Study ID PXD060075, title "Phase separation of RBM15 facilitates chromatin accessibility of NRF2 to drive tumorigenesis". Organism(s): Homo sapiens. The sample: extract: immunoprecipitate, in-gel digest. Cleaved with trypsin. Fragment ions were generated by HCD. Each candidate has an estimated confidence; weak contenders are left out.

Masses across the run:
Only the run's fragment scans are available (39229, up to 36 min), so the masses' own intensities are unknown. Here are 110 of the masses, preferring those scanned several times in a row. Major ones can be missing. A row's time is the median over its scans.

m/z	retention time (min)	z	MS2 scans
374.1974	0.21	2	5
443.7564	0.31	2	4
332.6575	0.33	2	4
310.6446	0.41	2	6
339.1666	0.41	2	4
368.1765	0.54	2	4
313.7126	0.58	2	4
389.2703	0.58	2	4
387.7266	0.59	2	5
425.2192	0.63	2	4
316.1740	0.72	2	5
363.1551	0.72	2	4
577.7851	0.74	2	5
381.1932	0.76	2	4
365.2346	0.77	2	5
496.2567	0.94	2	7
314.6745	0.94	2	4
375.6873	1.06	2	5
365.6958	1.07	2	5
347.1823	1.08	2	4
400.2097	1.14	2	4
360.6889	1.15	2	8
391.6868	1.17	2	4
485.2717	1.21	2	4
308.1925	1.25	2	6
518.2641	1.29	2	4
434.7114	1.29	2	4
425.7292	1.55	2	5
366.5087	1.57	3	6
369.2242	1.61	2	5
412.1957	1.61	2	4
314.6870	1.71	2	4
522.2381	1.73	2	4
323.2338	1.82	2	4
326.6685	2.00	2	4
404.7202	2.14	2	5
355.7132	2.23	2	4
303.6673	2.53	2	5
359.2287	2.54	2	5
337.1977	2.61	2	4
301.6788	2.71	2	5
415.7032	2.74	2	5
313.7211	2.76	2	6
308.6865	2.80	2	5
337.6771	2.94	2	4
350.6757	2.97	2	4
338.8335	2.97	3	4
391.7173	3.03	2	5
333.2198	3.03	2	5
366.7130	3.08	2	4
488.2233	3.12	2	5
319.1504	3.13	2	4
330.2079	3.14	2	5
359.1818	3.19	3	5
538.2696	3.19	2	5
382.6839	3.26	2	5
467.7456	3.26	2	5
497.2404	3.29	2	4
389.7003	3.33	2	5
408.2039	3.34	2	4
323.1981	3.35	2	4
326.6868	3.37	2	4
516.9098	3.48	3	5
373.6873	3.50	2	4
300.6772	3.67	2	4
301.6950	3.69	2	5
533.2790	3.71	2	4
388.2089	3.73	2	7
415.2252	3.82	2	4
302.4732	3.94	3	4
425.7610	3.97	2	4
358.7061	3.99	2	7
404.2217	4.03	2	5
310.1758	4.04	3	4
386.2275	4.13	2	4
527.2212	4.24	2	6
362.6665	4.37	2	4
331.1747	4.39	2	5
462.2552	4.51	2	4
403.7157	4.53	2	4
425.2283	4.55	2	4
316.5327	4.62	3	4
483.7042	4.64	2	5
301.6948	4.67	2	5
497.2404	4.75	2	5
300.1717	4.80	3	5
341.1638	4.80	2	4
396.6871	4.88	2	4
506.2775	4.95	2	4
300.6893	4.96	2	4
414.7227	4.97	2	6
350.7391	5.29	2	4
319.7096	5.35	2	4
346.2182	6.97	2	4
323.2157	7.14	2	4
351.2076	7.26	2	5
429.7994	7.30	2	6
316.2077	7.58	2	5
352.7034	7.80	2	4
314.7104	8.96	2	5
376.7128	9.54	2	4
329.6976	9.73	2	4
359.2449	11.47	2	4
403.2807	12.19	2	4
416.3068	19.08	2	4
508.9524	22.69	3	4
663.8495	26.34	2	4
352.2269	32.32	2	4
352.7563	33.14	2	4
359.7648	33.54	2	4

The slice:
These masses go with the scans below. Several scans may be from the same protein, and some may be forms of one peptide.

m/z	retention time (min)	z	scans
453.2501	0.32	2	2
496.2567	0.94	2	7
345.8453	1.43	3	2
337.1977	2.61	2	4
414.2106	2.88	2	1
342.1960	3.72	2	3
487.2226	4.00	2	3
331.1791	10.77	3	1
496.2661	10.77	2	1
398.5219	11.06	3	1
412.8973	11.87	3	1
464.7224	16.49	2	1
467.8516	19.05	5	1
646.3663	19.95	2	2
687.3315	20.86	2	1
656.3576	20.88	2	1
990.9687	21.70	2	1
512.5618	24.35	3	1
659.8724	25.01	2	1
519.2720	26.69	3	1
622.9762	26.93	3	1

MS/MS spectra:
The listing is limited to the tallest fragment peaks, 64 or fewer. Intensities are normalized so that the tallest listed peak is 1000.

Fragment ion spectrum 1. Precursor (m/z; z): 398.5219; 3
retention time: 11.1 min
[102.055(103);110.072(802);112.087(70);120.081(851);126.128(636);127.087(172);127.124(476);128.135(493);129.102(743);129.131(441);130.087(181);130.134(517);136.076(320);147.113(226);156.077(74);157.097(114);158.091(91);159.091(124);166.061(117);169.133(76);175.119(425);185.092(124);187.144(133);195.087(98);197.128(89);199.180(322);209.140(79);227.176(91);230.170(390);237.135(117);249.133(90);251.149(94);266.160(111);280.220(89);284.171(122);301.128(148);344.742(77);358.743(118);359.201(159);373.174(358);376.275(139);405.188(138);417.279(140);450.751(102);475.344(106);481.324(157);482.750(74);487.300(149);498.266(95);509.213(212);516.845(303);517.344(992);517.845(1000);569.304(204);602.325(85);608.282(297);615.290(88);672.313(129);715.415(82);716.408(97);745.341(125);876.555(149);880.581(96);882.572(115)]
Top candidate: VWYHVC[Carbamidomethyl]SSR, 99%
Fragment matches:
[102.055(103) = unknown;110.072(802) = immonium H;112.087(70) = immonium R-NH3;120.081(851) = unknown;126.128(636) = unknown;127.087(172) = unknown;127.124(476) = unknown;128.135(493) = unknown;129.102(743) = unknown;129.131(441) = unknown;130.087(181) = unknown;130.134(517) = unknown;136.076(320) = immonium Y;147.113(226) = unknown;156.077(74) = unknown;157.097(114) = unknown;158.091(91) = y(1)-NH3;159.091(124) = immonium W;166.061(117) = unknown;169.133(76) = unknown;175.119(425) = y(1);185.092(124) = unknown;187.144(133) = unknown;195.087(98) = unknown;197.128(89) = unknown;199.180(322) = unknown;209.140(79) = unknown;227.176(91) = unknown;230.170(390) = unknown;237.135(117) = unknown;249.133(90) = unknown;251.149(94) = unknown;266.160(111) = unknown;280.220(89) = unknown;284.171(122) = unknown;301.128(148) = unknown;344.742(77) = unknown;358.743(118) = unknown;359.201(159) = unknown;373.174(358) = y(6)^2;376.275(139) = unknown;405.188(138) = unknown;417.279(140) = unknown;450.751(102) = unknown;475.344(106) = unknown;481.324(157) = unknown;482.750(74) = unknown;487.300(149) = unknown;498.266(95) = unknown;509.213(212) = y(4);516.845(303) = unknown;517.344(992) = unknown;517.845(1000) = unknown;569.304(204) = unknown;602.325(85) = unknown;608.282(297) = y(5);615.290(88) = unknown;672.313(129) = unknown;715.415(82) = unknown;716.408(97) = unknown;745.341(125) = y(6);876.555(149) = unknown;880.581(96) = unknown;882.572(115) = unknown]

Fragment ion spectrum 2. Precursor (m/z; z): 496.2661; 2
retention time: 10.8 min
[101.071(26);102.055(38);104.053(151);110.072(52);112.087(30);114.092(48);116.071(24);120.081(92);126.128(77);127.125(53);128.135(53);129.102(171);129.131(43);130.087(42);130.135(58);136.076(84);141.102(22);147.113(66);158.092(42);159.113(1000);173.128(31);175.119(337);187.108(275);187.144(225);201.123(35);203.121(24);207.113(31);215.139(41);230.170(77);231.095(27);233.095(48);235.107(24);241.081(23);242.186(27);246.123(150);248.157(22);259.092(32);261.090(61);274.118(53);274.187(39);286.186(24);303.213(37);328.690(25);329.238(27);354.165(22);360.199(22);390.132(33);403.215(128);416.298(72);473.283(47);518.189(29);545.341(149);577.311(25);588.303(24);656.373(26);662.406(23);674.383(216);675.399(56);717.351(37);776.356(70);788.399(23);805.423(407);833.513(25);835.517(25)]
Top candidate: SVMEELKR, 99%
Fragment matches:
[101.071(26) = unknown;102.055(38) = immonium E;104.053(151) = immonium M;110.072(52) = unknown;112.087(30) = immonium R-NH3;114.092(48) = unknown;116.071(24) = unknown;120.081(92) = unknown;126.128(77) = unknown;127.125(53) = unknown;128.135(53) = unknown;129.102(171) = unknown;129.131(43) = unknown;130.087(42) = unknown;130.135(58) = unknown;136.076(84) = unknown;141.102(22) = unknown;147.113(66) = unknown;158.092(42) = y(1)-NH3;159.113(1000) = a(2);173.128(31) = unknown;175.119(337) = y(1);187.108(275) = b(2);187.144(225) = unknown;201.123(35) = unknown;203.121(24) = unknown;207.113(31) = unknown;215.139(41) = unknown;230.170(77) = unknown;231.095(27) = int. EE-CO;233.095(48) = int. ME-CO;235.107(24) = unknown;241.081(23) = int. EE-H2O;242.186(27) = int. LK;246.123(150) = unknown;248.157(22) = unknown;259.092(32) = int. EE;261.090(61) = int. ME;274.118(53) = unknown;274.187(39) = unknown;286.186(24) = y(2)-NH3;303.213(37) = y(2);328.690(25) = y(5)-H2O^2;329.238(27) = unknown;354.165(22) = unknown;360.199(22) = unknown;390.132(33) = int. MEE;403.215(128) = y(6)^2;416.298(72) = y(3);473.283(47) = unknown;518.189(29) = unknown;545.341(149) = y(4);577.311(25) = unknown;588.303(24) = unknown;656.373(26) = y(5)-H2O;662.406(23) = unknown;674.383(216) = y(5);675.399(56) = unknown;717.351(37) = unknown;776.356(70) = unknown;788.399(23) = y(6)-NH3;805.423(407) = y(6);833.513(25) = unknown;835.517(25) = unknown]

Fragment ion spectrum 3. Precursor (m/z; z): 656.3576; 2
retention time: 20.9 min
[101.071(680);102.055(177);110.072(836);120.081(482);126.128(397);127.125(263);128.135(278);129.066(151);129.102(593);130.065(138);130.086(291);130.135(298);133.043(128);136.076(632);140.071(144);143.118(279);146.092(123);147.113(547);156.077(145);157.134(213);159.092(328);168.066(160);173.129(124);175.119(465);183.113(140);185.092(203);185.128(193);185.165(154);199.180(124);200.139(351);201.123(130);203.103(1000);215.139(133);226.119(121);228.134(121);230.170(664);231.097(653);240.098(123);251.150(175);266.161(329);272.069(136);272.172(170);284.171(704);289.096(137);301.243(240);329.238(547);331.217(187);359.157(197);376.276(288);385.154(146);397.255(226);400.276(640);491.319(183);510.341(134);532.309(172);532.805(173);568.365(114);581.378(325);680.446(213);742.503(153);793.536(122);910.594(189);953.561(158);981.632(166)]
Top candidate: TEQC[Carbamidomethyl]LVALLHK, 99%
Fragment matches:
[101.071(680) = immonium Q;102.055(177) = immonium E;110.072(836) = immonium H;120.081(482) = unknown;126.128(397) = unknown;127.125(263) = unknown;128.135(278) = unknown;129.066(151) = unknown;129.102(593) = y(1)-H2O;130.065(138) = unknown;130.086(291) = y(1)-NH3;130.135(298) = unknown;133.043(128) = immonium C(cam);136.076(632) = unknown;140.071(144) = unknown;143.118(279) = unknown;146.092(123) = unknown;147.113(547) = y(1);156.077(145) = unknown;157.134(213) = unknown;159.092(328) = unknown;168.066(160) = unknown;173.129(124) = unknown;175.119(465) = unknown;183.113(140) = unknown;185.092(203) = unknown;185.128(193) = unknown;185.165(154) = unknown;199.180(124) = unknown;200.139(351) = unknown;201.123(130) = unknown;203.103(1000) = a(2);215.139(133) = unknown;226.119(121) = unknown;228.134(121) = unknown;230.170(664) = unknown;231.097(653) = b(2);240.098(123) = unknown;251.150(175) = unknown;266.161(329) = y(2)-H2O;272.069(136) = unknown;272.172(170) = unknown;284.171(704) = y(2);289.096(137) = unknown;301.243(240) = unknown;329.238(547) = unknown;331.217(187) = unknown;359.157(197) = b(3);376.276(288) = unknown;385.154(146) = unknown;397.255(226) = y(3);400.276(640) = unknown;491.319(183) = unknown;510.341(134) = y(4);532.309(172) = unknown;532.805(173) = y(9)-NH3^2;568.365(114) = unknown;581.378(325) = y(5);680.446(213) = y(6);742.503(153) = unknown;793.536(122) = y(7);910.594(189) = unknown;953.561(158) = y(8);981.632(166) = unknown]

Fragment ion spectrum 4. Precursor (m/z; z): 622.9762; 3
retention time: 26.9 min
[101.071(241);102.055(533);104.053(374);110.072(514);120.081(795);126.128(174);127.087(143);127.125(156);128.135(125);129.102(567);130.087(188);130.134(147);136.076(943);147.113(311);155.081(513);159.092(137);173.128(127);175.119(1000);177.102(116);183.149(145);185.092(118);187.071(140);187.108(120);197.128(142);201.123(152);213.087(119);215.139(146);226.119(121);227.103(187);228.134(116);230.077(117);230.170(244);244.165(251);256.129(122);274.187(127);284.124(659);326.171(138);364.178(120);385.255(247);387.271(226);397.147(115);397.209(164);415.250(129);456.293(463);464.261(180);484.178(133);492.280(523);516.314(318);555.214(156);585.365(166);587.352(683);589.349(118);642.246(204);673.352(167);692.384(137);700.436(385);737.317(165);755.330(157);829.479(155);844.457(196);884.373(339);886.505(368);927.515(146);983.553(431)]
Top candidate: GSDHSASLEPGELAELVR, 99%
Fragment matches:
[101.071(241) = unknown;102.055(533) = immonium E;104.053(374) = unknown;110.072(514) = immonium H;120.081(795) = unknown;126.128(174) = unknown;127.087(143) = unknown;127.125(156) = unknown;128.135(125) = unknown;129.102(567) = unknown;130.087(188) = unknown;130.134(147) = unknown;136.076(943) = unknown;147.113(311) = unknown;155.081(513) = unknown;159.092(137) = unknown;173.128(127) = unknown;175.119(1000) = y(1);177.102(116) = unknown;183.149(145) = unknown;185.092(118) = unknown;187.071(140) = unknown;187.108(120) = unknown;197.128(142) = unknown;201.123(152) = unknown;213.087(119) = unknown;215.139(146) = unknown;226.119(121) = unknown;227.103(187) = unknown;228.134(116) = unknown;230.077(117) = unknown;230.170(244) = unknown;244.165(251) = unknown;256.129(122) = unknown;274.187(127) = y(2);284.124(659) = int. EPG;326.171(138) = unknown;364.178(120) = unknown;385.255(247) = unknown;387.271(226) = y(3);397.147(115) = b(4);397.209(164) = int. LEPG;415.250(129) = unknown;456.293(463) = unknown;464.261(180) = unknown;484.178(133) = b(5);492.280(523) = y(9)^2;516.314(318) = y(4);555.214(156) = b(6);585.365(166) = unknown;587.352(683) = y(5);589.349(118) = unknown;642.246(204) = b(7);673.352(167) = unknown;692.384(137) = y(13)^2;700.436(385) = y(6);737.317(165) = b(8)-H2O;755.330(157) = b(8);829.479(155) = y(7);844.457(196) = unknown;884.373(339) = b(9);886.505(368) = y(8);927.515(146) = unknown;983.553(431) = y(9)]

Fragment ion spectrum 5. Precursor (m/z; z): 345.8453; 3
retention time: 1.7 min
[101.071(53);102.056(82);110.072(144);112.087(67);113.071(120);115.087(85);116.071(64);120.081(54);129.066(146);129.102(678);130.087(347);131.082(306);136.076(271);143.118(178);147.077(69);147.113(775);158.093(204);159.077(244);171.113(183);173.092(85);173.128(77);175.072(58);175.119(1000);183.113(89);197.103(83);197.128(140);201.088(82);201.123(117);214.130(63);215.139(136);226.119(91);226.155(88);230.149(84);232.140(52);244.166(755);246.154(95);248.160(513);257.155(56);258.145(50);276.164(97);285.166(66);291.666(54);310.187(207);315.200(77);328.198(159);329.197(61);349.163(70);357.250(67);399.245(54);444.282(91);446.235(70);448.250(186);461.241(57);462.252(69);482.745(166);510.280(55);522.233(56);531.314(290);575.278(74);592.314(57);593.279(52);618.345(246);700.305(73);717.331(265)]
Top candidate: AGRPQYDTK, 99%
Fragment matches:
[101.071(53) = a(2);102.056(82) = unknown;110.072(144) = unknown;112.087(67) = immonium R-NH3;113.071(120) = unknown;115.087(85) = unknown;116.071(64) = y(2)-NH3^2;120.081(54) = unknown;129.066(146) = b(2);129.102(678) = y(1)-H2O;130.087(347) = y(1)-NH3;131.082(306) = unknown;136.076(271) = immonium Y;143.118(178) = unknown;147.077(69) = unknown;147.113(775) = y(1);158.093(204) = unknown;159.077(244) = unknown;171.113(183) = unknown;173.092(85) = y(3)-H2O^2;173.128(77) = unknown;175.072(58) = unknown;175.119(1000) = unknown;183.113(89) = unknown;197.103(83) = unknown;197.128(140) = unknown;201.088(82) = unknown;201.123(117) = unknown;214.130(63) = unknown;215.139(136) = unknown;226.119(91) = unknown;226.155(88) = unknown;230.149(84) = y(2)-H2O;232.140(52) = unknown;244.166(755) = unknown;246.154(95) = unknown;248.160(513) = y(2);257.155(56) = unknown;258.145(50) = unknown;276.164(97) = unknown;285.166(66) = b(3);291.666(54) = unknown;310.187(207) = unknown;315.200(77) = unknown;328.198(159) = unknown;329.197(61) = unknown;349.163(70) = unknown;357.250(67) = unknown;399.245(54) = unknown;444.282(91) = unknown;446.235(70) = unknown;448.250(186) = unknown;461.241(57) = unknown;462.252(69) = unknown;482.745(166) = y(8)^2;510.280(55) = b(5);522.233(56) = unknown;531.314(290) = unknown;575.278(74) = unknown;592.314(57) = unknown;593.279(52) = unknown;618.345(246) = unknown;700.305(73) = unknown;717.331(265) = unknown]

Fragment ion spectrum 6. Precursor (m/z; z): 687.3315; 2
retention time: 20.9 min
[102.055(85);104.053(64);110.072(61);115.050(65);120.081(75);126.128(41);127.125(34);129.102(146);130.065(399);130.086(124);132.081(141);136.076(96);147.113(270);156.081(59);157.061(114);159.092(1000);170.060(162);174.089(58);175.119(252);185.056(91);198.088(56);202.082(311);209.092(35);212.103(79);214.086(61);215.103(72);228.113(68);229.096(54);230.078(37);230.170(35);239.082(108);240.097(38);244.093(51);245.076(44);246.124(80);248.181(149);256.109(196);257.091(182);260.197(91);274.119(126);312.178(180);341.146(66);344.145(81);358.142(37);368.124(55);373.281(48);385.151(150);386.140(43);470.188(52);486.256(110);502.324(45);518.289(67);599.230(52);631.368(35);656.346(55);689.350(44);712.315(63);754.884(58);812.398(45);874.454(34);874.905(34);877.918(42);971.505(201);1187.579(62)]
Top candidate: WSEPNEEELIK, 99%
Fragment matches:
[102.055(85) = immonium E;104.053(64) = unknown;110.072(61) = unknown;115.050(65) = unknown;120.081(75) = unknown;126.128(41) = unknown;127.125(34) = unknown;129.102(146) = y(1)-H2O;130.065(399) = unknown;130.086(124) = y(1)-NH3;132.081(141) = unknown;136.076(96) = unknown;147.113(270) = y(1);156.081(59) = unknown;157.061(114) = unknown;159.092(1000) = immonium W;170.060(162) = unknown;174.089(58) = unknown;175.119(252) = unknown;185.056(91) = unknown;198.088(56) = unknown;202.082(311) = unknown;209.092(35) = unknown;212.103(79) = unknown;214.086(61) = unknown;215.103(72) = unknown;228.113(68) = unknown;229.096(54) = unknown;230.078(37) = unknown;230.170(35) = unknown;239.082(108) = unknown;240.097(38) = unknown;244.093(51) = unknown;245.076(44) = unknown;246.124(80) = a(2);248.181(149) = unknown;256.109(196) = b(2)-H2O;257.091(182) = unknown;260.197(91) = y(2);274.119(126) = b(2);312.178(180) = unknown;341.146(66) = int. EPN;344.145(81) = unknown;358.142(37) = unknown;368.124(55) = unknown;373.281(48) = y(3);385.151(150) = b(3)-H2O;386.140(43) = unknown;470.188(52) = int. EPNE;486.256(110) = y(8)^2;502.324(45) = y(4);518.289(67) = unknown;599.230(52) = int. PNEEE;631.368(35) = y(5);656.346(55) = unknown;689.350(44) = unknown;712.315(63) = int. PNEEEL;754.884(58) = unknown;812.398(45) = unknown;874.454(34) = y(7);874.905(34) = unknown;877.918(42) = unknown;971.505(201) = y(8);1187.579(62) = y(10)]

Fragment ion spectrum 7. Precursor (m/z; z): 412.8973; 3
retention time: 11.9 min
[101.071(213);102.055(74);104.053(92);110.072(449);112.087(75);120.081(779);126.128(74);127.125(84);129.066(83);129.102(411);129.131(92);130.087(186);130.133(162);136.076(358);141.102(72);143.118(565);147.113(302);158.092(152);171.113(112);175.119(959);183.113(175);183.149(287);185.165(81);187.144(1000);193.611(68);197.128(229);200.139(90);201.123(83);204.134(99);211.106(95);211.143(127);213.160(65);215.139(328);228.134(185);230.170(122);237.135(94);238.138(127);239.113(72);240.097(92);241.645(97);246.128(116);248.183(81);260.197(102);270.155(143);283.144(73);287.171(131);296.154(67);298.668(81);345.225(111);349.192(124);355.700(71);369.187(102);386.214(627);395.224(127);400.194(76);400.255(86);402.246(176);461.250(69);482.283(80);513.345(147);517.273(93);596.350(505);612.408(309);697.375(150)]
Top candidate: GLQQITGHGGLR, 99%
Fragment matches:
[101.071(213) = immonium Q;102.055(74) = unknown;104.053(92) = unknown;110.072(449) = immonium H;112.087(75) = immonium R-NH3;120.081(779) = unknown;126.128(74) = unknown;127.125(84) = unknown;129.066(83) = unknown;129.102(411) = unknown;129.131(92) = unknown;130.087(186) = unknown;130.133(162) = unknown;136.076(358) = unknown;141.102(72) = unknown;143.118(565) = a(2);147.113(302) = unknown;158.092(152) = y(1)-NH3;171.113(112) = b(2);175.119(959) = y(1);183.113(175) = unknown;183.149(287) = unknown;185.165(81) = unknown;187.144(1000) = unknown;193.611(68) = unknown;197.128(229) = unknown;200.139(90) = unknown;201.123(83) = unknown;204.134(99) = unknown;211.106(95) = unknown;211.143(127) = unknown;213.160(65) = unknown;215.139(328) = unknown;228.134(185) = int. GGL;230.170(122) = unknown;237.135(94) = unknown;238.138(127) = unknown;239.113(72) = unknown;240.097(92) = unknown;241.645(97) = unknown;246.128(116) = unknown;248.183(81) = unknown;260.197(102) = unknown;270.155(143) = y(5)^2;283.144(73) = unknown;287.171(131) = unknown;296.154(67) = unknown;298.668(81) = y(6)^2;345.225(111) = y(3);349.192(124) = y(7)^2;355.700(71) = unknown;369.187(102) = unknown;386.214(627) = unknown;395.224(127) = unknown;400.194(76) = unknown;400.255(86) = unknown;402.246(176) = y(4);461.250(69) = y(9)-NH3^2;482.283(80) = unknown;513.345(147) = unknown;517.273(93) = unknown;596.350(505) = unknown;612.408(309) = unknown;697.375(150) = y(7)]

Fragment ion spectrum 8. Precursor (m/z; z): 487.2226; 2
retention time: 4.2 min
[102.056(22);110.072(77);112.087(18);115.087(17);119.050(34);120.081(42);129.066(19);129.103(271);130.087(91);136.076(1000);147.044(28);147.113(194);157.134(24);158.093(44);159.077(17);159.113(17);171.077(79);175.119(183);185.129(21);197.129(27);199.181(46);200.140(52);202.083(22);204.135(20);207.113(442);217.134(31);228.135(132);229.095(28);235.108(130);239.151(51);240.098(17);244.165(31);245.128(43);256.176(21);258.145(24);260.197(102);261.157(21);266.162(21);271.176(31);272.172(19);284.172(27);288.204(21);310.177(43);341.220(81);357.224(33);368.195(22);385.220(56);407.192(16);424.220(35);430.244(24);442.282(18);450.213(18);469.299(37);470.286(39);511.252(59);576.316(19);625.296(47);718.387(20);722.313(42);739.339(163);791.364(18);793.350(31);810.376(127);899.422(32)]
Top candidate: YANNSNYK, 99%
Fragment matches:
[102.056(22) = unknown;110.072(77) = unknown;112.087(18) = unknown;115.087(17) = unknown;119.050(34) = unknown;120.081(42) = unknown;129.066(19) = unknown;129.103(271) = y(1)-H2O;130.087(91) = y(1)-NH3;136.076(1000) = immonium Y;147.044(28) = unknown;147.113(194) = y(1);157.134(24) = unknown;158.093(44) = unknown;159.077(17) = unknown;159.113(17) = unknown;171.077(79) = unknown;175.119(183) = unknown;185.129(21) = unknown;197.129(27) = unknown;199.181(46) = unknown;200.140(52) = unknown;202.083(22) = int. NS;204.135(20) = unknown;207.113(442) = a(2);217.134(31) = unknown;228.135(132) = unknown;229.095(28) = int. NN;235.108(130) = b(2);239.151(51) = unknown;240.098(17) = unknown;244.165(31) = unknown;245.128(43) = unknown;256.176(21) = unknown;258.145(24) = unknown;260.197(102) = unknown;261.157(21) = unknown;266.162(21) = unknown;271.176(31) = unknown;272.172(19) = unknown;284.172(27) = unknown;288.204(21) = unknown;310.177(43) = y(2);341.220(81) = unknown;357.224(33) = unknown;368.195(22) = unknown;385.220(56) = unknown;407.192(16) = y(3)-NH3;424.220(35) = y(3);430.244(24) = unknown;442.282(18) = unknown;450.213(18) = unknown;469.299(37) = unknown;470.286(39) = unknown;511.252(59) = y(4);576.316(19) = unknown;625.296(47) = y(5);718.387(20) = unknown;722.313(42) = y(6)-NH3;739.339(163) = y(6);791.364(18) = unknown;793.350(31) = y(7)-NH3;810.376(127) = y(7);899.422(32) = unknown]

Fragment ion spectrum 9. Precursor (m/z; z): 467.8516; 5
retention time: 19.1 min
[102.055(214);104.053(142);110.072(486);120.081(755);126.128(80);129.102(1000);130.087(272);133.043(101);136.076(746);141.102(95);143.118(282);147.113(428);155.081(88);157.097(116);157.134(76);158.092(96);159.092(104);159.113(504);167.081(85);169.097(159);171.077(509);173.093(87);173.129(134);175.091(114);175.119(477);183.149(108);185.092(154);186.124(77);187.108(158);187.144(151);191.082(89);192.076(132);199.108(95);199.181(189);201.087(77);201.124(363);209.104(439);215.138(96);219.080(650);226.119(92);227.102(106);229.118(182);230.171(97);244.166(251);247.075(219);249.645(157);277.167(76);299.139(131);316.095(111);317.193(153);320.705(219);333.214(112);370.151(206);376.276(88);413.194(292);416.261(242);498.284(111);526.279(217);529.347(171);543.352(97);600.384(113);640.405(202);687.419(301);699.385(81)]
Top candidate: AHFGLPSVEAEDKEGKPPISVK, 90%
Fragment matches:
[102.055(214) = immonium E;104.053(142) = unknown;110.072(486) = immonium H;120.081(755) = immonium F;126.128(80) = unknown;129.102(1000) = y(1)-H2O;130.087(272) = y(1)-NH3;133.043(101) = unknown;136.076(746) = unknown;141.102(95) = unknown;143.118(282) = unknown;147.113(428) = y(1);155.081(88) = unknown;157.097(116) = unknown;157.134(76) = unknown;158.092(96) = unknown;159.092(104) = unknown;159.113(504) = unknown;167.081(85) = unknown;169.097(159) = unknown;171.077(509) = unknown;173.093(87) = unknown;173.129(134) = unknown;175.091(114) = unknown;175.119(477) = unknown;183.149(108) = unknown;185.092(154) = unknown;186.124(77) = unknown;187.108(158) = unknown;187.144(151) = unknown;191.082(89) = unknown;192.076(132) = unknown;199.108(95) = unknown;199.181(189) = unknown;201.087(77) = unknown;201.124(363) = unknown;209.104(439) = b(2);215.138(96) = y(4)-NH3^2;219.080(650) = unknown;226.119(92) = unknown;227.102(106) = unknown;229.118(182) = unknown;230.171(97) = unknown;244.166(251) = unknown;247.075(219) = unknown;249.645(157) = unknown;277.167(76) = unknown;299.139(131) = unknown;316.095(111) = unknown;317.193(153) = unknown;320.705(219) = y(6)^2;333.214(112) = y(3);370.151(206) = unknown;376.276(88) = unknown;413.194(292) = b(4);416.261(242) = unknown;498.284(111) = a(5);526.279(217) = b(5);529.347(171) = unknown;543.352(97) = y(5);600.384(113) = unknown;640.405(202) = y(6);687.419(301) = unknown;699.385(81) = y(13)^2]

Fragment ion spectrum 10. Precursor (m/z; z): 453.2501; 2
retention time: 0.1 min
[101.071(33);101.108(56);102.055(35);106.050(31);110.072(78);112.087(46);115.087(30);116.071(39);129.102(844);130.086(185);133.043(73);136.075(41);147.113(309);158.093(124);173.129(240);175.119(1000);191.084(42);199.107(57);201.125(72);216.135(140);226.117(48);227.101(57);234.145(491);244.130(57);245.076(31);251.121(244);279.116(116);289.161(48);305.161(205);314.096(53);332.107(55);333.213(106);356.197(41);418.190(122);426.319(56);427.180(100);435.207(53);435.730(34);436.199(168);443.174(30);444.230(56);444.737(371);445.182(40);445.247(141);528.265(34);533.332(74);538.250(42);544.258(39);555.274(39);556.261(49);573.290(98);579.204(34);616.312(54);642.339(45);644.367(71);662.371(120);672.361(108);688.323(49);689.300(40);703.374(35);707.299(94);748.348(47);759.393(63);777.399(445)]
Top candidate: KDESLVSK, 99%
Fragment matches:
[101.071(33) = unknown;101.108(56) = a(1);102.055(35) = immonium E;106.050(31) = unknown;110.072(78) = unknown;112.087(46) = unknown;115.087(30) = unknown;116.071(39) = unknown;129.102(844) = y(1)-H2O;130.086(185) = y(1)-NH3;133.043(73) = unknown;136.075(41) = unknown;147.113(309) = y(1);158.093(124) = unknown;173.129(240) = unknown;175.119(1000) = unknown;191.084(42) = unknown;199.107(57) = unknown;201.125(72) = unknown;216.135(140) = a(2);226.117(48) = b(2)-H2O;227.101(57) = b(2)-NH3;234.145(491) = y(2);244.130(57) = b(2);245.076(31) = unknown;251.121(244) = unknown;279.116(116) = unknown;289.161(48) = unknown;305.161(205) = unknown;314.096(53) = int. DES-H2O;332.107(55) = int. DES;333.213(106) = y(3);356.197(41) = unknown;418.190(122) = unknown;426.319(56) = unknown;427.180(100) = unknown;435.207(53) = unknown;435.730(34) = unknown;436.199(168) = unknown;443.174(30) = b(4)-NH3;444.230(56) = unknown;444.737(371) = prec-NH3^2;445.182(40) = unknown;445.247(141) = unknown;528.265(34) = unknown;533.332(74) = y(5);538.250(42) = unknown;544.258(39) = unknown;555.274(39) = b(5)-H2O;556.261(49) = b(5)-NH3;573.290(98) = b(5);579.204(34) = unknown;616.312(54) = unknown;642.339(45) = unknown;644.367(71) = y(6)-H2O;662.371(120) = y(6);672.361(108) = b(6);688.323(49) = unknown;689.300(40) = unknown;703.374(35) = unknown;707.299(94) = unknown;748.348(47) = unknown;759.393(63) = b(7);777.399(445) = y(7)]

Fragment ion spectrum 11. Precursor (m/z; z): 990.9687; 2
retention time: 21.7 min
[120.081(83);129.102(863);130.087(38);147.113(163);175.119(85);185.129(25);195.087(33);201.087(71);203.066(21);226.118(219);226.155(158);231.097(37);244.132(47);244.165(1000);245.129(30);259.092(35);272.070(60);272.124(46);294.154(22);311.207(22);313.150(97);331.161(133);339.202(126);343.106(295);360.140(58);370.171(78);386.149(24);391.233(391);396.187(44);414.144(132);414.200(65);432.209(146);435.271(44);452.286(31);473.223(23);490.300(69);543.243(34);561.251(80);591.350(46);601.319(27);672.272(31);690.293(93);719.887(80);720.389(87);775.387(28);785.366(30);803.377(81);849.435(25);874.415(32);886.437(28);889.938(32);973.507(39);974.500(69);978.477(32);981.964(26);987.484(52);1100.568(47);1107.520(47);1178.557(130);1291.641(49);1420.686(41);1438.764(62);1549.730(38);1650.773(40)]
Top candidate: SDKTEEIAEEEETVFPK, 99%
Fragment matches:
[120.081(83) = immonium F;129.102(863) = y(1)-H2O;130.087(38) = y(1)-NH3;147.113(163) = y(1);175.119(85) = unknown;185.129(25) = int. IA;195.087(33) = unknown;201.087(71) = int. AE;203.066(21) = b(2);226.118(219) = unknown;226.155(158) = y(2)-H2O;231.097(37) = int. TE;244.132(47) = unknown;244.165(1000) = y(2);245.129(30) = int. FP;259.092(35) = int. EE;272.070(60) = unknown;272.124(46) = unknown;294.154(22) = unknown;311.207(22) = unknown;313.150(97) = b(3)-H2O;331.161(133) = b(3);339.202(126) = unknown;343.106(295) = unknown;360.140(58) = int. TEE;370.171(78) = unknown;386.149(24) = unknown;391.233(391) = y(3);396.187(44) = unknown;414.144(132) = unknown;414.200(65) = b(4)-H2O;432.209(146) = b(4);435.271(44) = unknown;452.286(31) = unknown;473.223(23) = int. TEEI;490.300(69) = y(4);543.243(34) = b(5)-H2O;561.251(80) = b(5);591.350(46) = y(5);601.319(27) = unknown;672.272(31) = unknown;690.293(93) = b(6);719.887(80) = unknown;720.389(87) = y(6);775.387(28) = a(7);785.366(30) = b(7)-H2O;803.377(81) = b(7);849.435(25) = y(7);874.415(32) = b(8);886.437(28) = unknown;889.938(32) = y(15)^2;973.507(39) = unknown;974.500(69) = unknown;978.477(32) = y(8);981.964(26) = prec-H2O^2;987.484(52) = unknown;1100.568(47) = unknown;1107.520(47) = y(9);1178.557(130) = y(10);1291.641(49) = y(11);1420.686(41) = y(12);1438.764(62) = unknown;1549.730(38) = y(13);1650.773(40) = y(14)]

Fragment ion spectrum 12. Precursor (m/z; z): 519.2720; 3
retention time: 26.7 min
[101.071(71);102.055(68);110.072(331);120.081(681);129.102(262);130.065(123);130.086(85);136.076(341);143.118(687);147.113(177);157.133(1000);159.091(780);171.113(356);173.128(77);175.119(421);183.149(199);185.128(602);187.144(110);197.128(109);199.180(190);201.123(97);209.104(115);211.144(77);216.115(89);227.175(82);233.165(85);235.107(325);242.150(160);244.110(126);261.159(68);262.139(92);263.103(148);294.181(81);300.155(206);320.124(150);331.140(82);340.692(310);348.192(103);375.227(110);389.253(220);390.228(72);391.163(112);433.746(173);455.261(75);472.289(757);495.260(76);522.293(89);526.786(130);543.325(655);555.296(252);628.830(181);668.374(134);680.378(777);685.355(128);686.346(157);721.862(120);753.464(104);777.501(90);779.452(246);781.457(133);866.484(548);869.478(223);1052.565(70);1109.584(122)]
Top candidate: IADFGWSVHAPSLR, 99%
Fragment matches:
[101.071(71) = unknown;102.055(68) = unknown;110.072(331) = immonium H;120.081(681) = immonium F;129.102(262) = unknown;130.065(123) = unknown;130.086(85) = unknown;136.076(341) = unknown;143.118(687) = unknown;147.113(177) = unknown;157.133(1000) = a(2);159.091(780) = immonium W;171.113(356) = unknown;173.128(77) = int. SL-CO;175.119(421) = y(1);183.149(199) = unknown;185.128(602) = b(2);187.144(110) = unknown;197.128(109) = unknown;199.180(190) = unknown;201.123(97) = int. SL;209.104(115) = int. HA;211.144(77) = unknown;216.115(89) = int. GW-CO;227.175(82) = unknown;233.165(85) = unknown;235.107(325) = int. DF-CO;242.150(160) = unknown;244.110(126) = int. GW;261.159(68) = unknown;262.139(92) = unknown;263.103(148) = int. DF;294.181(81) = unknown;300.155(206) = b(3);320.124(150) = int. DFG;331.140(82) = int. GWS;340.692(310) = y(6)^2;348.192(103) = unknown;375.227(110) = unknown;389.253(220) = unknown;390.228(72) = y(7)^2;391.163(112) = int. ADFG;433.746(173) = y(8)^2;455.261(75) = y(4)-NH3;472.289(757) = y(4);495.260(76) = unknown;522.293(89) = unknown;526.786(130) = y(9)^2;543.325(655) = y(5);555.296(252) = y(10)^2;628.830(181) = y(11)^2;668.374(134) = unknown;680.378(777) = y(6);685.355(128) = unknown;686.346(157) = y(12)^2;721.862(120) = y(13)^2;753.464(104) = unknown;777.501(90) = unknown;779.452(246) = y(7);781.457(133) = unknown;866.484(548) = y(8);869.478(223) = unknown;1052.565(70) = y(9);1109.584(122) = y(10)]

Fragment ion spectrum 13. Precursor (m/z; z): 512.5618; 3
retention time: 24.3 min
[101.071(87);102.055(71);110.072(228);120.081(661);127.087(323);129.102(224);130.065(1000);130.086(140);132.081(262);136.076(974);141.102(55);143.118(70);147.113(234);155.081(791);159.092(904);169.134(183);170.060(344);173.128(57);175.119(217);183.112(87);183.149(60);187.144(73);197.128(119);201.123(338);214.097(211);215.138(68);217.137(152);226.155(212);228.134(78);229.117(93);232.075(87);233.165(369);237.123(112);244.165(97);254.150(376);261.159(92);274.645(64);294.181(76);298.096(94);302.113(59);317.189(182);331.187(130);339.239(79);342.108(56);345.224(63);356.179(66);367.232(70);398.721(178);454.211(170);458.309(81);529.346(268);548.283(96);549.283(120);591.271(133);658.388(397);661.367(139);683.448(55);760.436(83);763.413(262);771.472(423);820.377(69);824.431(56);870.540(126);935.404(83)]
Top candidate: WWDLDTQHC[Carbamidomethyl]FK, 99%
Fragment matches:
[101.071(87) = immonium Q;102.055(71) = unknown;110.072(228) = immonium H;120.081(661) = immonium F;127.087(323) = unknown;129.102(224) = y(1)-H2O;130.065(1000) = unknown;130.086(140) = y(1)-NH3;132.081(262) = unknown;136.076(974) = unknown;141.102(55) = unknown;143.118(70) = unknown;147.113(234) = y(1);155.081(791) = unknown;159.092(904) = immonium W;169.134(183) = unknown;170.060(344) = unknown;173.128(57) = unknown;175.119(217) = unknown;183.112(87) = unknown;183.149(60) = unknown;187.144(73) = unknown;197.128(119) = unknown;201.123(338) = unknown;214.097(211) = unknown;215.138(68) = unknown;217.137(152) = unknown;226.155(212) = unknown;228.134(78) = unknown;229.117(93) = unknown;232.075(87) = unknown;233.165(369) = unknown;237.123(112) = unknown;244.165(97) = unknown;254.150(376) = unknown;261.159(92) = unknown;274.645(64) = unknown;294.181(76) = y(2);298.096(94) = unknown;302.113(59) = unknown;317.189(182) = unknown;331.187(130) = unknown;339.239(79) = unknown;342.108(56) = unknown;345.224(63) = unknown;356.179(66) = unknown;367.232(70) = unknown;398.721(178) = unknown;454.211(170) = y(3);458.309(81) = unknown;529.346(268) = unknown;548.283(96) = unknown;549.283(120) = unknown;591.271(133) = y(4);658.388(397) = unknown;661.367(139) = unknown;683.448(55) = unknown;760.436(83) = unknown;763.413(262) = unknown;771.472(423) = unknown;820.377(69) = y(6);824.431(56) = unknown;870.540(126) = unknown;935.404(83) = y(7)]
Likely also present: GPVLEALVAR [z=2] - 155.08 [b(2)] | 175.12 [y(1)] | 254.15 [b(3)] | 345.22 [y(3)] | 367.23 [b(4)] | 458.31 [y(4)] | 529.35 [y(5)] | 658.39 [y(6)] | 771.47 [y(7)] | 870.54 [y(8)]

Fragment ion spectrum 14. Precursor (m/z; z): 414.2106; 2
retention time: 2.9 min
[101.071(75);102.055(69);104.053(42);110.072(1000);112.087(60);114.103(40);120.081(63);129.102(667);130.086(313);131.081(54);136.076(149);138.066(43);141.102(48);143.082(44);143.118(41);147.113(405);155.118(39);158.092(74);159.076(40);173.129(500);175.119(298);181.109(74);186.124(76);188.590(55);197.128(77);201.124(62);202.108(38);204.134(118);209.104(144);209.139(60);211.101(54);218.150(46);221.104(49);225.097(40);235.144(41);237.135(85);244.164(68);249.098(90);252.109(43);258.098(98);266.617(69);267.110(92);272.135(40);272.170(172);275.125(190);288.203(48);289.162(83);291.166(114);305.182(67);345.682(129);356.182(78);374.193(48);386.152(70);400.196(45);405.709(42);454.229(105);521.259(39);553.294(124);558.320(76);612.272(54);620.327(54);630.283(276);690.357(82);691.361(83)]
Top candidate: HHVYSGK, 99%
Fragment matches:
[101.071(75) = unknown;102.055(69) = unknown;104.053(42) = unknown;110.072(1000) = immonium H;112.087(60) = unknown;114.103(40) = unknown;120.081(63) = unknown;129.102(667) = y(1)-H2O;130.086(313) = y(1)-NH3;131.081(54) = unknown;136.076(149) = immonium Y;138.066(43) = unknown;141.102(48) = unknown;143.082(44) = unknown;143.118(41) = unknown;147.113(405) = y(1);155.118(39) = unknown;158.092(74) = unknown;159.076(40) = unknown;173.129(500) = unknown;175.119(298) = unknown;181.109(74) = unknown;186.124(76) = y(2)-H2O;188.590(55) = unknown;197.128(77) = unknown;201.124(62) = unknown;202.108(38) = unknown;204.134(118) = y(2);209.104(144) = unknown;209.139(60) = unknown;211.101(54) = unknown;218.150(46) = unknown;221.104(49) = unknown;225.097(40) = unknown;235.144(41) = unknown;237.135(85) = unknown;244.164(68) = unknown;249.098(90) = unknown;252.109(43) = unknown;258.098(98) = unknown;266.617(69) = unknown;267.110(92) = unknown;272.135(40) = unknown;272.170(172) = unknown;275.125(190) = b(2);288.203(48) = unknown;289.162(83) = unknown;291.166(114) = y(3);305.182(67) = unknown;345.682(129) = y(6)^2;356.182(78) = b(3)-H2O;374.193(48) = b(3);386.152(70) = unknown;400.196(45) = int. HVY;405.709(42) = unknown;454.229(105) = y(4);521.259(39) = unknown;553.294(124) = y(5);558.320(76) = unknown;612.272(54) = unknown;620.327(54) = unknown;630.283(276) = unknown;690.357(82) = y(6);691.361(83) = unknown]

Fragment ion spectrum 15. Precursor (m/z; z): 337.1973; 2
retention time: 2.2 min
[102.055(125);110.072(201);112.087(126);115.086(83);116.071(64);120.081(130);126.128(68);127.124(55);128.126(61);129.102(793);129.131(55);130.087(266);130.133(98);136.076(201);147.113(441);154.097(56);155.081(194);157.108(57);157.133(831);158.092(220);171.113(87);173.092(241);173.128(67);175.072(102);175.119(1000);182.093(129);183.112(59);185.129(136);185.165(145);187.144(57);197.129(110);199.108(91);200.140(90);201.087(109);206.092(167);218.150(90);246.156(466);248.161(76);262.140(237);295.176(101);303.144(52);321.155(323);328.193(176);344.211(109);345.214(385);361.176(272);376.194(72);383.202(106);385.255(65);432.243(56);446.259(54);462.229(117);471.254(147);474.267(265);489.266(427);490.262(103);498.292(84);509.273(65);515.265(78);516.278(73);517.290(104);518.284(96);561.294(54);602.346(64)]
Top candidate: ALGSPTK, 99%
Fragment matches:
[102.055(125) = unknown;110.072(201) = unknown;112.087(126) = unknown;115.086(83) = unknown;116.071(64) = unknown;120.081(130) = unknown;126.128(68) = unknown;127.124(55) = unknown;128.126(61) = unknown;129.102(793) = y(1)-H2O;129.131(55) = unknown;130.087(266) = y(1)-NH3;130.133(98) = unknown;136.076(201) = unknown;147.113(441) = y(1);154.097(56) = unknown;155.081(194) = unknown;157.108(57) = unknown;157.133(831) = a(2);158.092(220) = unknown;171.113(87) = unknown;173.092(241) = unknown;173.128(67) = unknown;175.072(102) = unknown;175.119(1000) = unknown;182.093(129) = unknown;183.112(59) = unknown;185.129(136) = b(2);185.165(145) = unknown;187.144(57) = unknown;197.129(110) = unknown;199.108(91) = unknown;200.140(90) = unknown;201.087(109) = unknown;206.092(167) = unknown;218.150(90) = unknown;246.156(466) = unknown;248.161(76) = y(2);262.140(237) = unknown;295.176(101) = unknown;303.144(52) = unknown;321.155(323) = unknown;328.193(176) = prec-H2O^2;344.211(109) = unknown;345.214(385) = y(3);361.176(272) = unknown;376.194(72) = unknown;383.202(106) = unknown;385.255(65) = unknown;432.243(56) = y(4);446.259(54) = unknown;462.229(117) = unknown;471.254(147) = y(5)-H2O;474.267(265) = unknown;489.266(427) = y(5);490.262(103) = unknown;498.292(84) = unknown;509.273(65) = b(6)-H2O;515.265(78) = unknown;516.278(73) = unknown;517.290(104) = unknown;518.284(96) = unknown;561.294(54) = unknown;602.346(64) = y(6)]

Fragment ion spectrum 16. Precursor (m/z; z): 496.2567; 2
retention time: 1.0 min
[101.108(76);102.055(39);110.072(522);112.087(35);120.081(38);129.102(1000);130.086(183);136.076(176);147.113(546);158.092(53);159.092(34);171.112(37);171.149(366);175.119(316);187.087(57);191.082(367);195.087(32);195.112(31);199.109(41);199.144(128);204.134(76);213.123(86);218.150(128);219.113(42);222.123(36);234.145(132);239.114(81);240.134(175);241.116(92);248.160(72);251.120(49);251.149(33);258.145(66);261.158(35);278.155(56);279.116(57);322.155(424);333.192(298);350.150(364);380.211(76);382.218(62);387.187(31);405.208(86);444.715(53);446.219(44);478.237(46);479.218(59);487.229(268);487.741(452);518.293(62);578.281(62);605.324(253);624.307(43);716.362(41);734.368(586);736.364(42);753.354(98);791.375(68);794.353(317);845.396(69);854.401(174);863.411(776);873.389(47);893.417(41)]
Top candidate: KEESLTER, 99%
Fragment matches:
[101.108(76) = a(1);102.055(39) = immonium E;110.072(522) = unknown;112.087(35) = immonium R-NH3;120.081(38) = unknown;129.102(1000) = unknown;130.086(183) = unknown;136.076(176) = unknown;147.113(546) = unknown;158.092(53) = y(1)-NH3;159.092(34) = unknown;171.112(37) = unknown;171.149(366) = unknown;175.119(316) = y(1);187.087(57) = unknown;191.082(367) = unknown;195.087(32) = unknown;195.112(31) = unknown;199.109(41) = unknown;199.144(128) = unknown;204.134(76) = unknown;213.123(86) = unknown;218.150(128) = unknown;219.113(42) = unknown;222.123(36) = unknown;234.145(132) = unknown;239.114(81) = unknown;240.134(175) = b(2)-H2O;241.116(92) = b(2)-NH3;248.160(72) = unknown;251.120(49) = unknown;251.149(33) = unknown;258.145(66) = b(2);261.158(35) = unknown;278.155(56) = unknown;279.116(57) = unknown;322.155(424) = unknown;333.192(298) = unknown;350.150(364) = unknown;380.211(76) = unknown;382.218(62) = unknown;387.187(31) = b(3);405.208(86) = y(3);444.715(53) = unknown;446.219(44) = unknown;478.237(46) = unknown;479.218(59) = unknown;487.229(268) = unknown;487.741(452) = prec-NH3^2;518.293(62) = y(4);578.281(62) = unknown;605.324(253) = y(5);624.307(43) = unknown;716.362(41) = y(6)-H2O;734.368(586) = y(6);736.364(42) = unknown;753.354(98) = unknown;791.375(68) = unknown;794.353(317) = unknown;845.396(69) = y(7)-H2O;854.401(174) = unknown;863.411(776) = y(7);873.389(47) = unknown;893.417(41) = unknown]

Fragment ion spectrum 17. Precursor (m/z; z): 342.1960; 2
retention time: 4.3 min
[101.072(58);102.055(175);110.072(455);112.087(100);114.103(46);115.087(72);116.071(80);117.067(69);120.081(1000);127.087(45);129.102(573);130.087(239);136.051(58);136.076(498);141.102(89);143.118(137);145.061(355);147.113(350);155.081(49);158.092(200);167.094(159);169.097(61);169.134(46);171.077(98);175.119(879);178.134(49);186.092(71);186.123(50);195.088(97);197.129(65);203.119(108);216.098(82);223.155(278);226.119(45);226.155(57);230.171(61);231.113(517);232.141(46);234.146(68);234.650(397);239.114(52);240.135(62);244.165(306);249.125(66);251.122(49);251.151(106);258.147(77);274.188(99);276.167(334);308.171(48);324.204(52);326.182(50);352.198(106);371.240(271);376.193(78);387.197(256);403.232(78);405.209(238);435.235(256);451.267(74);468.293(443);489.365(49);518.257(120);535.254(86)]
Top candidate: SGAPPVR, 95%
Fragment matches:
[101.072(58) = unknown;102.055(175) = unknown;110.072(455) = unknown;112.087(100) = immonium R-NH3;114.103(46) = unknown;115.087(72) = unknown;116.071(80) = unknown;117.067(69) = a(2);120.081(1000) = unknown;127.087(45) = unknown;129.102(573) = unknown;130.087(239) = unknown;136.051(58) = unknown;136.076(498) = unknown;141.102(89) = unknown;143.118(137) = unknown;145.061(355) = b(2);147.113(350) = unknown;155.081(49) = unknown;158.092(200) = y(1)-NH3;167.094(159) = unknown;169.097(61) = unknown;169.134(46) = unknown;171.077(98) = unknown;175.119(879) = y(1);178.134(49) = unknown;186.092(71) = unknown;186.123(50) = unknown;195.088(97) = unknown;197.129(65) = unknown;203.119(108) = unknown;216.098(82) = b(3);223.155(278) = unknown;226.119(45) = int. GAP;226.155(57) = unknown;230.171(61) = unknown;231.113(517) = unknown;232.141(46) = unknown;234.146(68) = unknown;234.650(397) = y(4)^2;239.114(52) = unknown;240.135(62) = unknown;244.165(306) = unknown;249.125(66) = unknown;251.122(49) = unknown;251.151(106) = unknown;258.147(77) = unknown;274.188(99) = y(2);276.167(334) = unknown;308.171(48) = unknown;324.204(52) = unknown;326.182(50) = unknown;352.198(106) = unknown;371.240(271) = y(3);376.193(78) = unknown;387.197(256) = unknown;403.232(78) = unknown;405.209(238) = unknown;435.235(256) = unknown;451.267(74) = y(4)-NH3;468.293(443) = y(4);489.365(49) = unknown;518.257(120) = unknown;535.254(86) = unknown]

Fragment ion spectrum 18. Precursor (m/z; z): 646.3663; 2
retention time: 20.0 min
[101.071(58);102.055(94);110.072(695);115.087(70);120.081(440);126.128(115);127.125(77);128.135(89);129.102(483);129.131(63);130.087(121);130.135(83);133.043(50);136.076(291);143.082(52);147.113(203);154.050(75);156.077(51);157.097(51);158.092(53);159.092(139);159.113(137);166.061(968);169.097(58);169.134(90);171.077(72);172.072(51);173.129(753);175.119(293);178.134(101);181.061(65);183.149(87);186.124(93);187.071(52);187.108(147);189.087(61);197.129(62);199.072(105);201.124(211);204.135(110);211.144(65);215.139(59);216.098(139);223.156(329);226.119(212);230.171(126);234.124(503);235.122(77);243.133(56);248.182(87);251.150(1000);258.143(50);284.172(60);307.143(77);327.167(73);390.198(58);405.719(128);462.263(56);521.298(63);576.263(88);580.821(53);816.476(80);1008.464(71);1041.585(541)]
Top candidate: IHPQTIIAGWR, 90%
Fragment matches:
[101.071(58) = immonium Q;102.055(94) = unknown;110.072(695) = immonium H;115.087(70) = unknown;120.081(440) = unknown;126.128(115) = unknown;127.125(77) = unknown;128.135(89) = unknown;129.102(483) = unknown;129.131(63) = unknown;130.087(121) = unknown;130.135(83) = unknown;133.043(50) = unknown;136.076(291) = unknown;143.082(52) = unknown;147.113(203) = unknown;154.050(75) = unknown;156.077(51) = unknown;157.097(51) = unknown;158.092(53) = y(1)-NH3;159.092(139) = immonium W;159.113(137) = unknown;166.061(968) = unknown;169.097(58) = unknown;169.134(90) = unknown;171.077(72) = unknown;172.072(51) = unknown;173.129(753) = unknown;175.119(293) = y(1);178.134(101) = unknown;181.061(65) = unknown;183.149(87) = unknown;186.124(93) = unknown;187.071(52) = unknown;187.108(147) = unknown;189.087(61) = unknown;197.129(62) = unknown;199.072(105) = unknown;201.124(211) = unknown;204.135(110) = unknown;211.144(65) = unknown;215.139(59) = unknown;216.098(139) = unknown;223.156(329) = a(2);226.119(212) = unknown;230.171(126) = unknown;234.124(503) = unknown;235.122(77) = unknown;243.133(56) = unknown;248.182(87) = unknown;251.150(1000) = b(2);258.143(50) = unknown;284.172(60) = unknown;307.143(77) = unknown;327.167(73) = int. PQT;390.198(58) = unknown;405.719(128) = unknown;462.263(56) = unknown;521.298(63) = y(9)^2;576.263(88) = unknown;580.821(53) = y(10)-H2O^2;816.476(80) = y(7);1008.464(71) = unknown;1041.585(541) = y(9)]

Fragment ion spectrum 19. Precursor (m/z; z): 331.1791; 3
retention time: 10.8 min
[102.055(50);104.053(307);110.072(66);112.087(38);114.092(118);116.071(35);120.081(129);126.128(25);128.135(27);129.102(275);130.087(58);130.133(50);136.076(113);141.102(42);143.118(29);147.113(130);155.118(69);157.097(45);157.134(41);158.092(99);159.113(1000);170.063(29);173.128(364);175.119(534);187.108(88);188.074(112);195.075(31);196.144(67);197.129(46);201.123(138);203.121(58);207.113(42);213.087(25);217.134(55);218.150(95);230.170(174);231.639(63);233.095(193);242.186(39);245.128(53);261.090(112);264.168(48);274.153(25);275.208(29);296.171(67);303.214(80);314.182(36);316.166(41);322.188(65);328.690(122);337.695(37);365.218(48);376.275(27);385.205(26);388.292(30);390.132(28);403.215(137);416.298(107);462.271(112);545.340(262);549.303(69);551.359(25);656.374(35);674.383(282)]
The same neutral mass as scan 2, at another charge and at about the same time. The peaks in common include that scan's b(2), y(1), y(2), y(3), y(4), y(5) and y(6)^2.
Top candidate: SVMEELKR, 99%
Fragment matches:
[102.055(50) = immonium E;104.053(307) = immonium M;110.072(66) = unknown;112.087(38) = immonium R-NH3;114.092(118) = unknown;116.071(35) = unknown;120.081(129) = unknown;126.128(25) = unknown;128.135(27) = unknown;129.102(275) = unknown;130.087(58) = unknown;130.133(50) = unknown;136.076(113) = unknown;141.102(42) = unknown;143.118(29) = unknown;147.113(130) = unknown;155.118(69) = unknown;157.097(45) = unknown;157.134(41) = unknown;158.092(99) = y(1)-NH3;159.113(1000) = a(2);170.063(29) = unknown;173.128(364) = unknown;175.119(534) = y(1);187.108(88) = b(2);188.074(112) = unknown;195.075(31) = unknown;196.144(67) = unknown;197.129(46) = unknown;201.123(138) = unknown;203.121(58) = unknown;207.113(42) = unknown;213.087(25) = unknown;217.134(55) = unknown;218.150(95) = unknown;230.170(174) = unknown;231.639(63) = unknown;233.095(193) = int. ME-CO;242.186(39) = int. LK;245.128(53) = unknown;261.090(112) = int. ME;264.168(48) = y(4)-H2O^2;274.153(25) = unknown;275.208(29) = unknown;296.171(67) = unknown;303.214(80) = y(2);314.182(36) = unknown;316.166(41) = unknown;322.188(65) = unknown;328.690(122) = y(5)-H2O^2;337.695(37) = y(5)^2;365.218(48) = unknown;376.275(27) = unknown;385.205(26) = unknown;388.292(30) = unknown;390.132(28) = int. MEE;403.215(137) = y(6)^2;416.298(107) = y(3);462.271(112) = unknown;545.340(262) = y(4);549.303(69) = unknown;551.359(25) = unknown;656.374(35) = y(5)-H2O;674.383(282) = y(5)]

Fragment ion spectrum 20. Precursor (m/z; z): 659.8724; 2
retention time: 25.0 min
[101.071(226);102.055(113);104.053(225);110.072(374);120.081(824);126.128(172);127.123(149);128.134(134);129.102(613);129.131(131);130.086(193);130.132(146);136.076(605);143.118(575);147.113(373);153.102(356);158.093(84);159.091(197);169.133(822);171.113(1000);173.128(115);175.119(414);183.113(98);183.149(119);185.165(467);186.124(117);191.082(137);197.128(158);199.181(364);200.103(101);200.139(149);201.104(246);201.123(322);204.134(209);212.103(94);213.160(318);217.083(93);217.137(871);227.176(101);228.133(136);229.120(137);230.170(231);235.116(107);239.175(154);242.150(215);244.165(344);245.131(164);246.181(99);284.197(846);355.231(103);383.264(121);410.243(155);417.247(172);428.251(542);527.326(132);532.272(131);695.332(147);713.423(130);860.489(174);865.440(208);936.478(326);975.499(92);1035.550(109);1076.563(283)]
Top candidate: AVLVAGLYDNVGK, 99%
Fragment matches:
[101.071(226) = unknown;102.055(113) = unknown;104.053(225) = unknown;110.072(374) = unknown;120.081(824) = unknown;126.128(172) = unknown;127.123(149) = unknown;128.134(134) = unknown;129.102(613) = y(1)-H2O;129.131(131) = unknown;130.086(193) = y(1)-NH3;130.132(146) = unknown;136.076(605) = immonium Y;143.118(575) = a(2);147.113(373) = y(1);153.102(356) = b(2)-H2O;158.093(84) = unknown;159.091(197) = unknown;169.133(822) = unknown;171.113(1000) = b(2);173.128(115) = unknown;175.119(414) = unknown;183.113(98) = unknown;183.149(119) = unknown;185.165(467) = unknown;186.124(117) = y(2)-H2O;191.082(137) = unknown;197.128(158) = unknown;199.181(364) = unknown;200.103(101) = unknown;200.139(149) = unknown;201.104(246) = unknown;201.123(322) = unknown;204.134(209) = y(2);212.103(94) = unknown;213.160(318) = unknown;217.083(93) = unknown;217.137(871) = unknown;227.176(101) = unknown;228.133(136) = int. VAG;229.120(137) = unknown;230.170(231) = unknown;235.116(107) = unknown;239.175(154) = unknown;242.150(215) = int. AGL;244.165(344) = unknown;245.131(164) = unknown;246.181(99) = unknown;284.197(846) = b(3);355.231(103) = unknown;383.264(121) = b(4);410.243(155) = unknown;417.247(172) = y(4);428.251(542) = unknown;527.326(132) = unknown;532.272(131) = y(5);695.332(147) = y(6);713.423(130) = unknown;860.489(174) = unknown;865.440(208) = y(8);936.478(326) = y(9);975.499(92) = unknown;1035.550(109) = y(10);1076.563(283) = unknown]

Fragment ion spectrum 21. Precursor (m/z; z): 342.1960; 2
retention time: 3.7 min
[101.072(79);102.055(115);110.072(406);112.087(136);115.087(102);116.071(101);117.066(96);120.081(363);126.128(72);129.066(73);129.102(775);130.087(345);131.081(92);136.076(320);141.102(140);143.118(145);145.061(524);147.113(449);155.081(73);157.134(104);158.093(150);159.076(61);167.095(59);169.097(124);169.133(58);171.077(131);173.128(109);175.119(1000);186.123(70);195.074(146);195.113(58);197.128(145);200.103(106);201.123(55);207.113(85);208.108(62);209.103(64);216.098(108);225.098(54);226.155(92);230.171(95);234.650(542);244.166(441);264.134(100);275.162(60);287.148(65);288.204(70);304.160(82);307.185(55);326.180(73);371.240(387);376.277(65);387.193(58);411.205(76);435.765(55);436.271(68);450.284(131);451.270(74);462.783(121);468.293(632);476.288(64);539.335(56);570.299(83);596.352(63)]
The same precursor as scan 17. The peaks in common include scan 17's b(2), b(3), y(1), y(3), y(4) and y(4)^2.
Top candidate: SGAPPVR, 95%
Fragment matches:
[101.072(79) = unknown;102.055(115) = unknown;110.072(406) = unknown;112.087(136) = immonium R-NH3;115.087(102) = unknown;116.071(101) = unknown;117.066(96) = a(2);120.081(363) = unknown;126.128(72) = unknown;129.066(73) = unknown;129.102(775) = unknown;130.087(345) = unknown;131.081(92) = unknown;136.076(320) = unknown;141.102(140) = unknown;143.118(145) = unknown;145.061(524) = b(2);147.113(449) = unknown;155.081(73) = unknown;157.134(104) = unknown;158.093(150) = y(1)-NH3;159.076(61) = unknown;167.095(59) = unknown;169.097(124) = unknown;169.133(58) = unknown;171.077(131) = unknown;173.128(109) = unknown;175.119(1000) = y(1);186.123(70) = unknown;195.074(146) = unknown;195.113(58) = unknown;197.128(145) = unknown;200.103(106) = unknown;201.123(55) = unknown;207.113(85) = unknown;208.108(62) = unknown;209.103(64) = unknown;216.098(108) = b(3);225.098(54) = unknown;226.155(92) = unknown;230.171(95) = unknown;234.650(542) = y(4)^2;244.166(441) = unknown;264.134(100) = unknown;275.162(60) = unknown;287.148(65) = unknown;288.204(70) = unknown;304.160(82) = unknown;307.185(55) = unknown;326.180(73) = unknown;371.240(387) = y(3);376.277(65) = unknown;387.193(58) = unknown;411.205(76) = unknown;435.765(55) = unknown;436.271(68) = unknown;450.284(131) = y(4)-H2O;451.270(74) = y(4)-NH3;462.783(121) = unknown;468.293(632) = y(4);476.288(64) = unknown;539.335(56) = y(5);570.299(83) = unknown;596.352(63) = y(6)]

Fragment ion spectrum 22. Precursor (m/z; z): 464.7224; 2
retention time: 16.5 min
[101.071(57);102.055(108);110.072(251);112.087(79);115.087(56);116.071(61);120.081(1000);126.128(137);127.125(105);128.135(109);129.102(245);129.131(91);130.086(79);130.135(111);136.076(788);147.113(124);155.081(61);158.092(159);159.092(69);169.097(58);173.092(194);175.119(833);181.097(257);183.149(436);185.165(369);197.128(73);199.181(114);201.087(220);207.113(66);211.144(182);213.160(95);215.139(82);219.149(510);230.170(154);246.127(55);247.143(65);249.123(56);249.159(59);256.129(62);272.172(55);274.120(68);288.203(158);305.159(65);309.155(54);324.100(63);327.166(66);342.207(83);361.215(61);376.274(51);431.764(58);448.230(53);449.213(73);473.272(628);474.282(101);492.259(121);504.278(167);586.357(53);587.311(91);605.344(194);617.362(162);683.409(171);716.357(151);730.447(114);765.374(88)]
Top candidate: YC[Carbamidomethyl]LMSVR, 99%
Fragment matches:
[101.071(57) = unknown;102.055(108) = unknown;110.072(251) = unknown;112.087(79) = immonium R-NH3;115.087(56) = unknown;116.071(61) = unknown;120.081(1000) = unknown;126.128(137) = unknown;127.125(105) = unknown;128.135(109) = unknown;129.102(245) = unknown;129.131(91) = unknown;130.086(79) = unknown;130.135(111) = unknown;136.076(788) = immonium Y;147.113(124) = unknown;155.081(61) = unknown;158.092(159) = y(1)-NH3;159.092(69) = unknown;169.097(58) = unknown;173.092(194) = unknown;175.119(833) = y(1);181.097(257) = unknown;183.149(436) = unknown;185.165(369) = unknown;197.128(73) = unknown;199.181(114) = unknown;201.087(220) = unknown;207.113(66) = unknown;211.144(182) = unknown;213.160(95) = unknown;215.139(82) = unknown;219.149(510) = unknown;230.170(154) = unknown;246.127(55) = unknown;247.143(65) = unknown;249.123(56) = unknown;249.159(59) = unknown;256.129(62) = unknown;272.172(55) = unknown;274.120(68) = unknown;288.203(158) = unknown;305.159(65) = unknown;309.155(54) = unknown;324.100(63) = b(2);327.166(66) = unknown;342.207(83) = unknown;361.215(61) = y(3);376.274(51) = unknown;431.764(58) = unknown;448.230(53) = unknown;449.213(73) = unknown;473.272(628) = unknown;474.282(101) = unknown;492.259(121) = y(4);504.278(167) = unknown;586.357(53) = unknown;587.311(91) = unknown;605.344(194) = y(5);617.362(162) = unknown;683.409(171) = unknown;716.357(151) = unknown;730.447(114) = unknown;765.374(88) = y(6)]

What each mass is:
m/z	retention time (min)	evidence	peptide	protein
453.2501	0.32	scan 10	KDESLVSK	NUP35
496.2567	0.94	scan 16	KEESLTER	DDX52
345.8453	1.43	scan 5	AGRPQYDTK	SNRNP200
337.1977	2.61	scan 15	ALGSPTK	NANS
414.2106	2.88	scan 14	HHVYSGK	DDX21
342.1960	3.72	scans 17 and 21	SGAPPVR	NUP35
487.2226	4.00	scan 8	YANNSNYK	MAGOHB (or a close relative)
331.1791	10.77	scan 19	SVMEELKR	MAGOHB (or a close relative)
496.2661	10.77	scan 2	SVMEELKR	MAGOHB (or a close relative)
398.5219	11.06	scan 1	VWYHVC[Carbamidomethyl]SSR	DDX1
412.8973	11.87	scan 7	GLQQITGHGGLR	NDUFA12
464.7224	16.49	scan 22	YC[Carbamidomethyl]LMSVR	KDM2A (or a close relative)
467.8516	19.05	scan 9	AHFGLPSVEAEDKEGKPPISVK	AP1M1
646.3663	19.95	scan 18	IHPQTIIAGWR	CCT2
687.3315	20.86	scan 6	WSEPNEEELIK	FEN1
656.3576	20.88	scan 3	TEQC[Carbamidomethyl]LVALLHK	BAZ1B
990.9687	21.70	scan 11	SDKTEEIAEEEETVFPK	DDX21
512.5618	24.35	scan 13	WWDLDTQHC[Carbamidomethyl]FK	WDR3
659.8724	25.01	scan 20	AVLVAGLYDNVGK	DHX29
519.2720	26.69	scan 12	IADFGWSVHAPSLR	AURKB
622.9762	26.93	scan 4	GSDHSASLEPGELAELVR	NANS

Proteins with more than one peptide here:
- Scans 2, 8 and 19: 2 peptides of Protein mago nashi homolog 2 (MAGOHB, Q96A72). These scans cover residues 36-43 and 57-64 of its 148 residues. Each could also come from a close relative.
- Scans 4 and 15: 2 peptides of N-acetylneuraminate-9-phosphate synthase (NANS, Q9NR45). These scans cover residues 247-264 and 272-278 of its 359 residues.
- Scans 10, 17 and 21: 2 peptides of Nucleoporin NUP35 (NUP35, Q8NFH5). These scans cover residues 86-92 and 311-318 of its 326 residues.
- Scans 11 and 14: 2 peptides of Nucleolar RNA helicase 2 (DDX21, Q9NR30). These scans cover residues 38-54 and 218-224 of its 783 residues.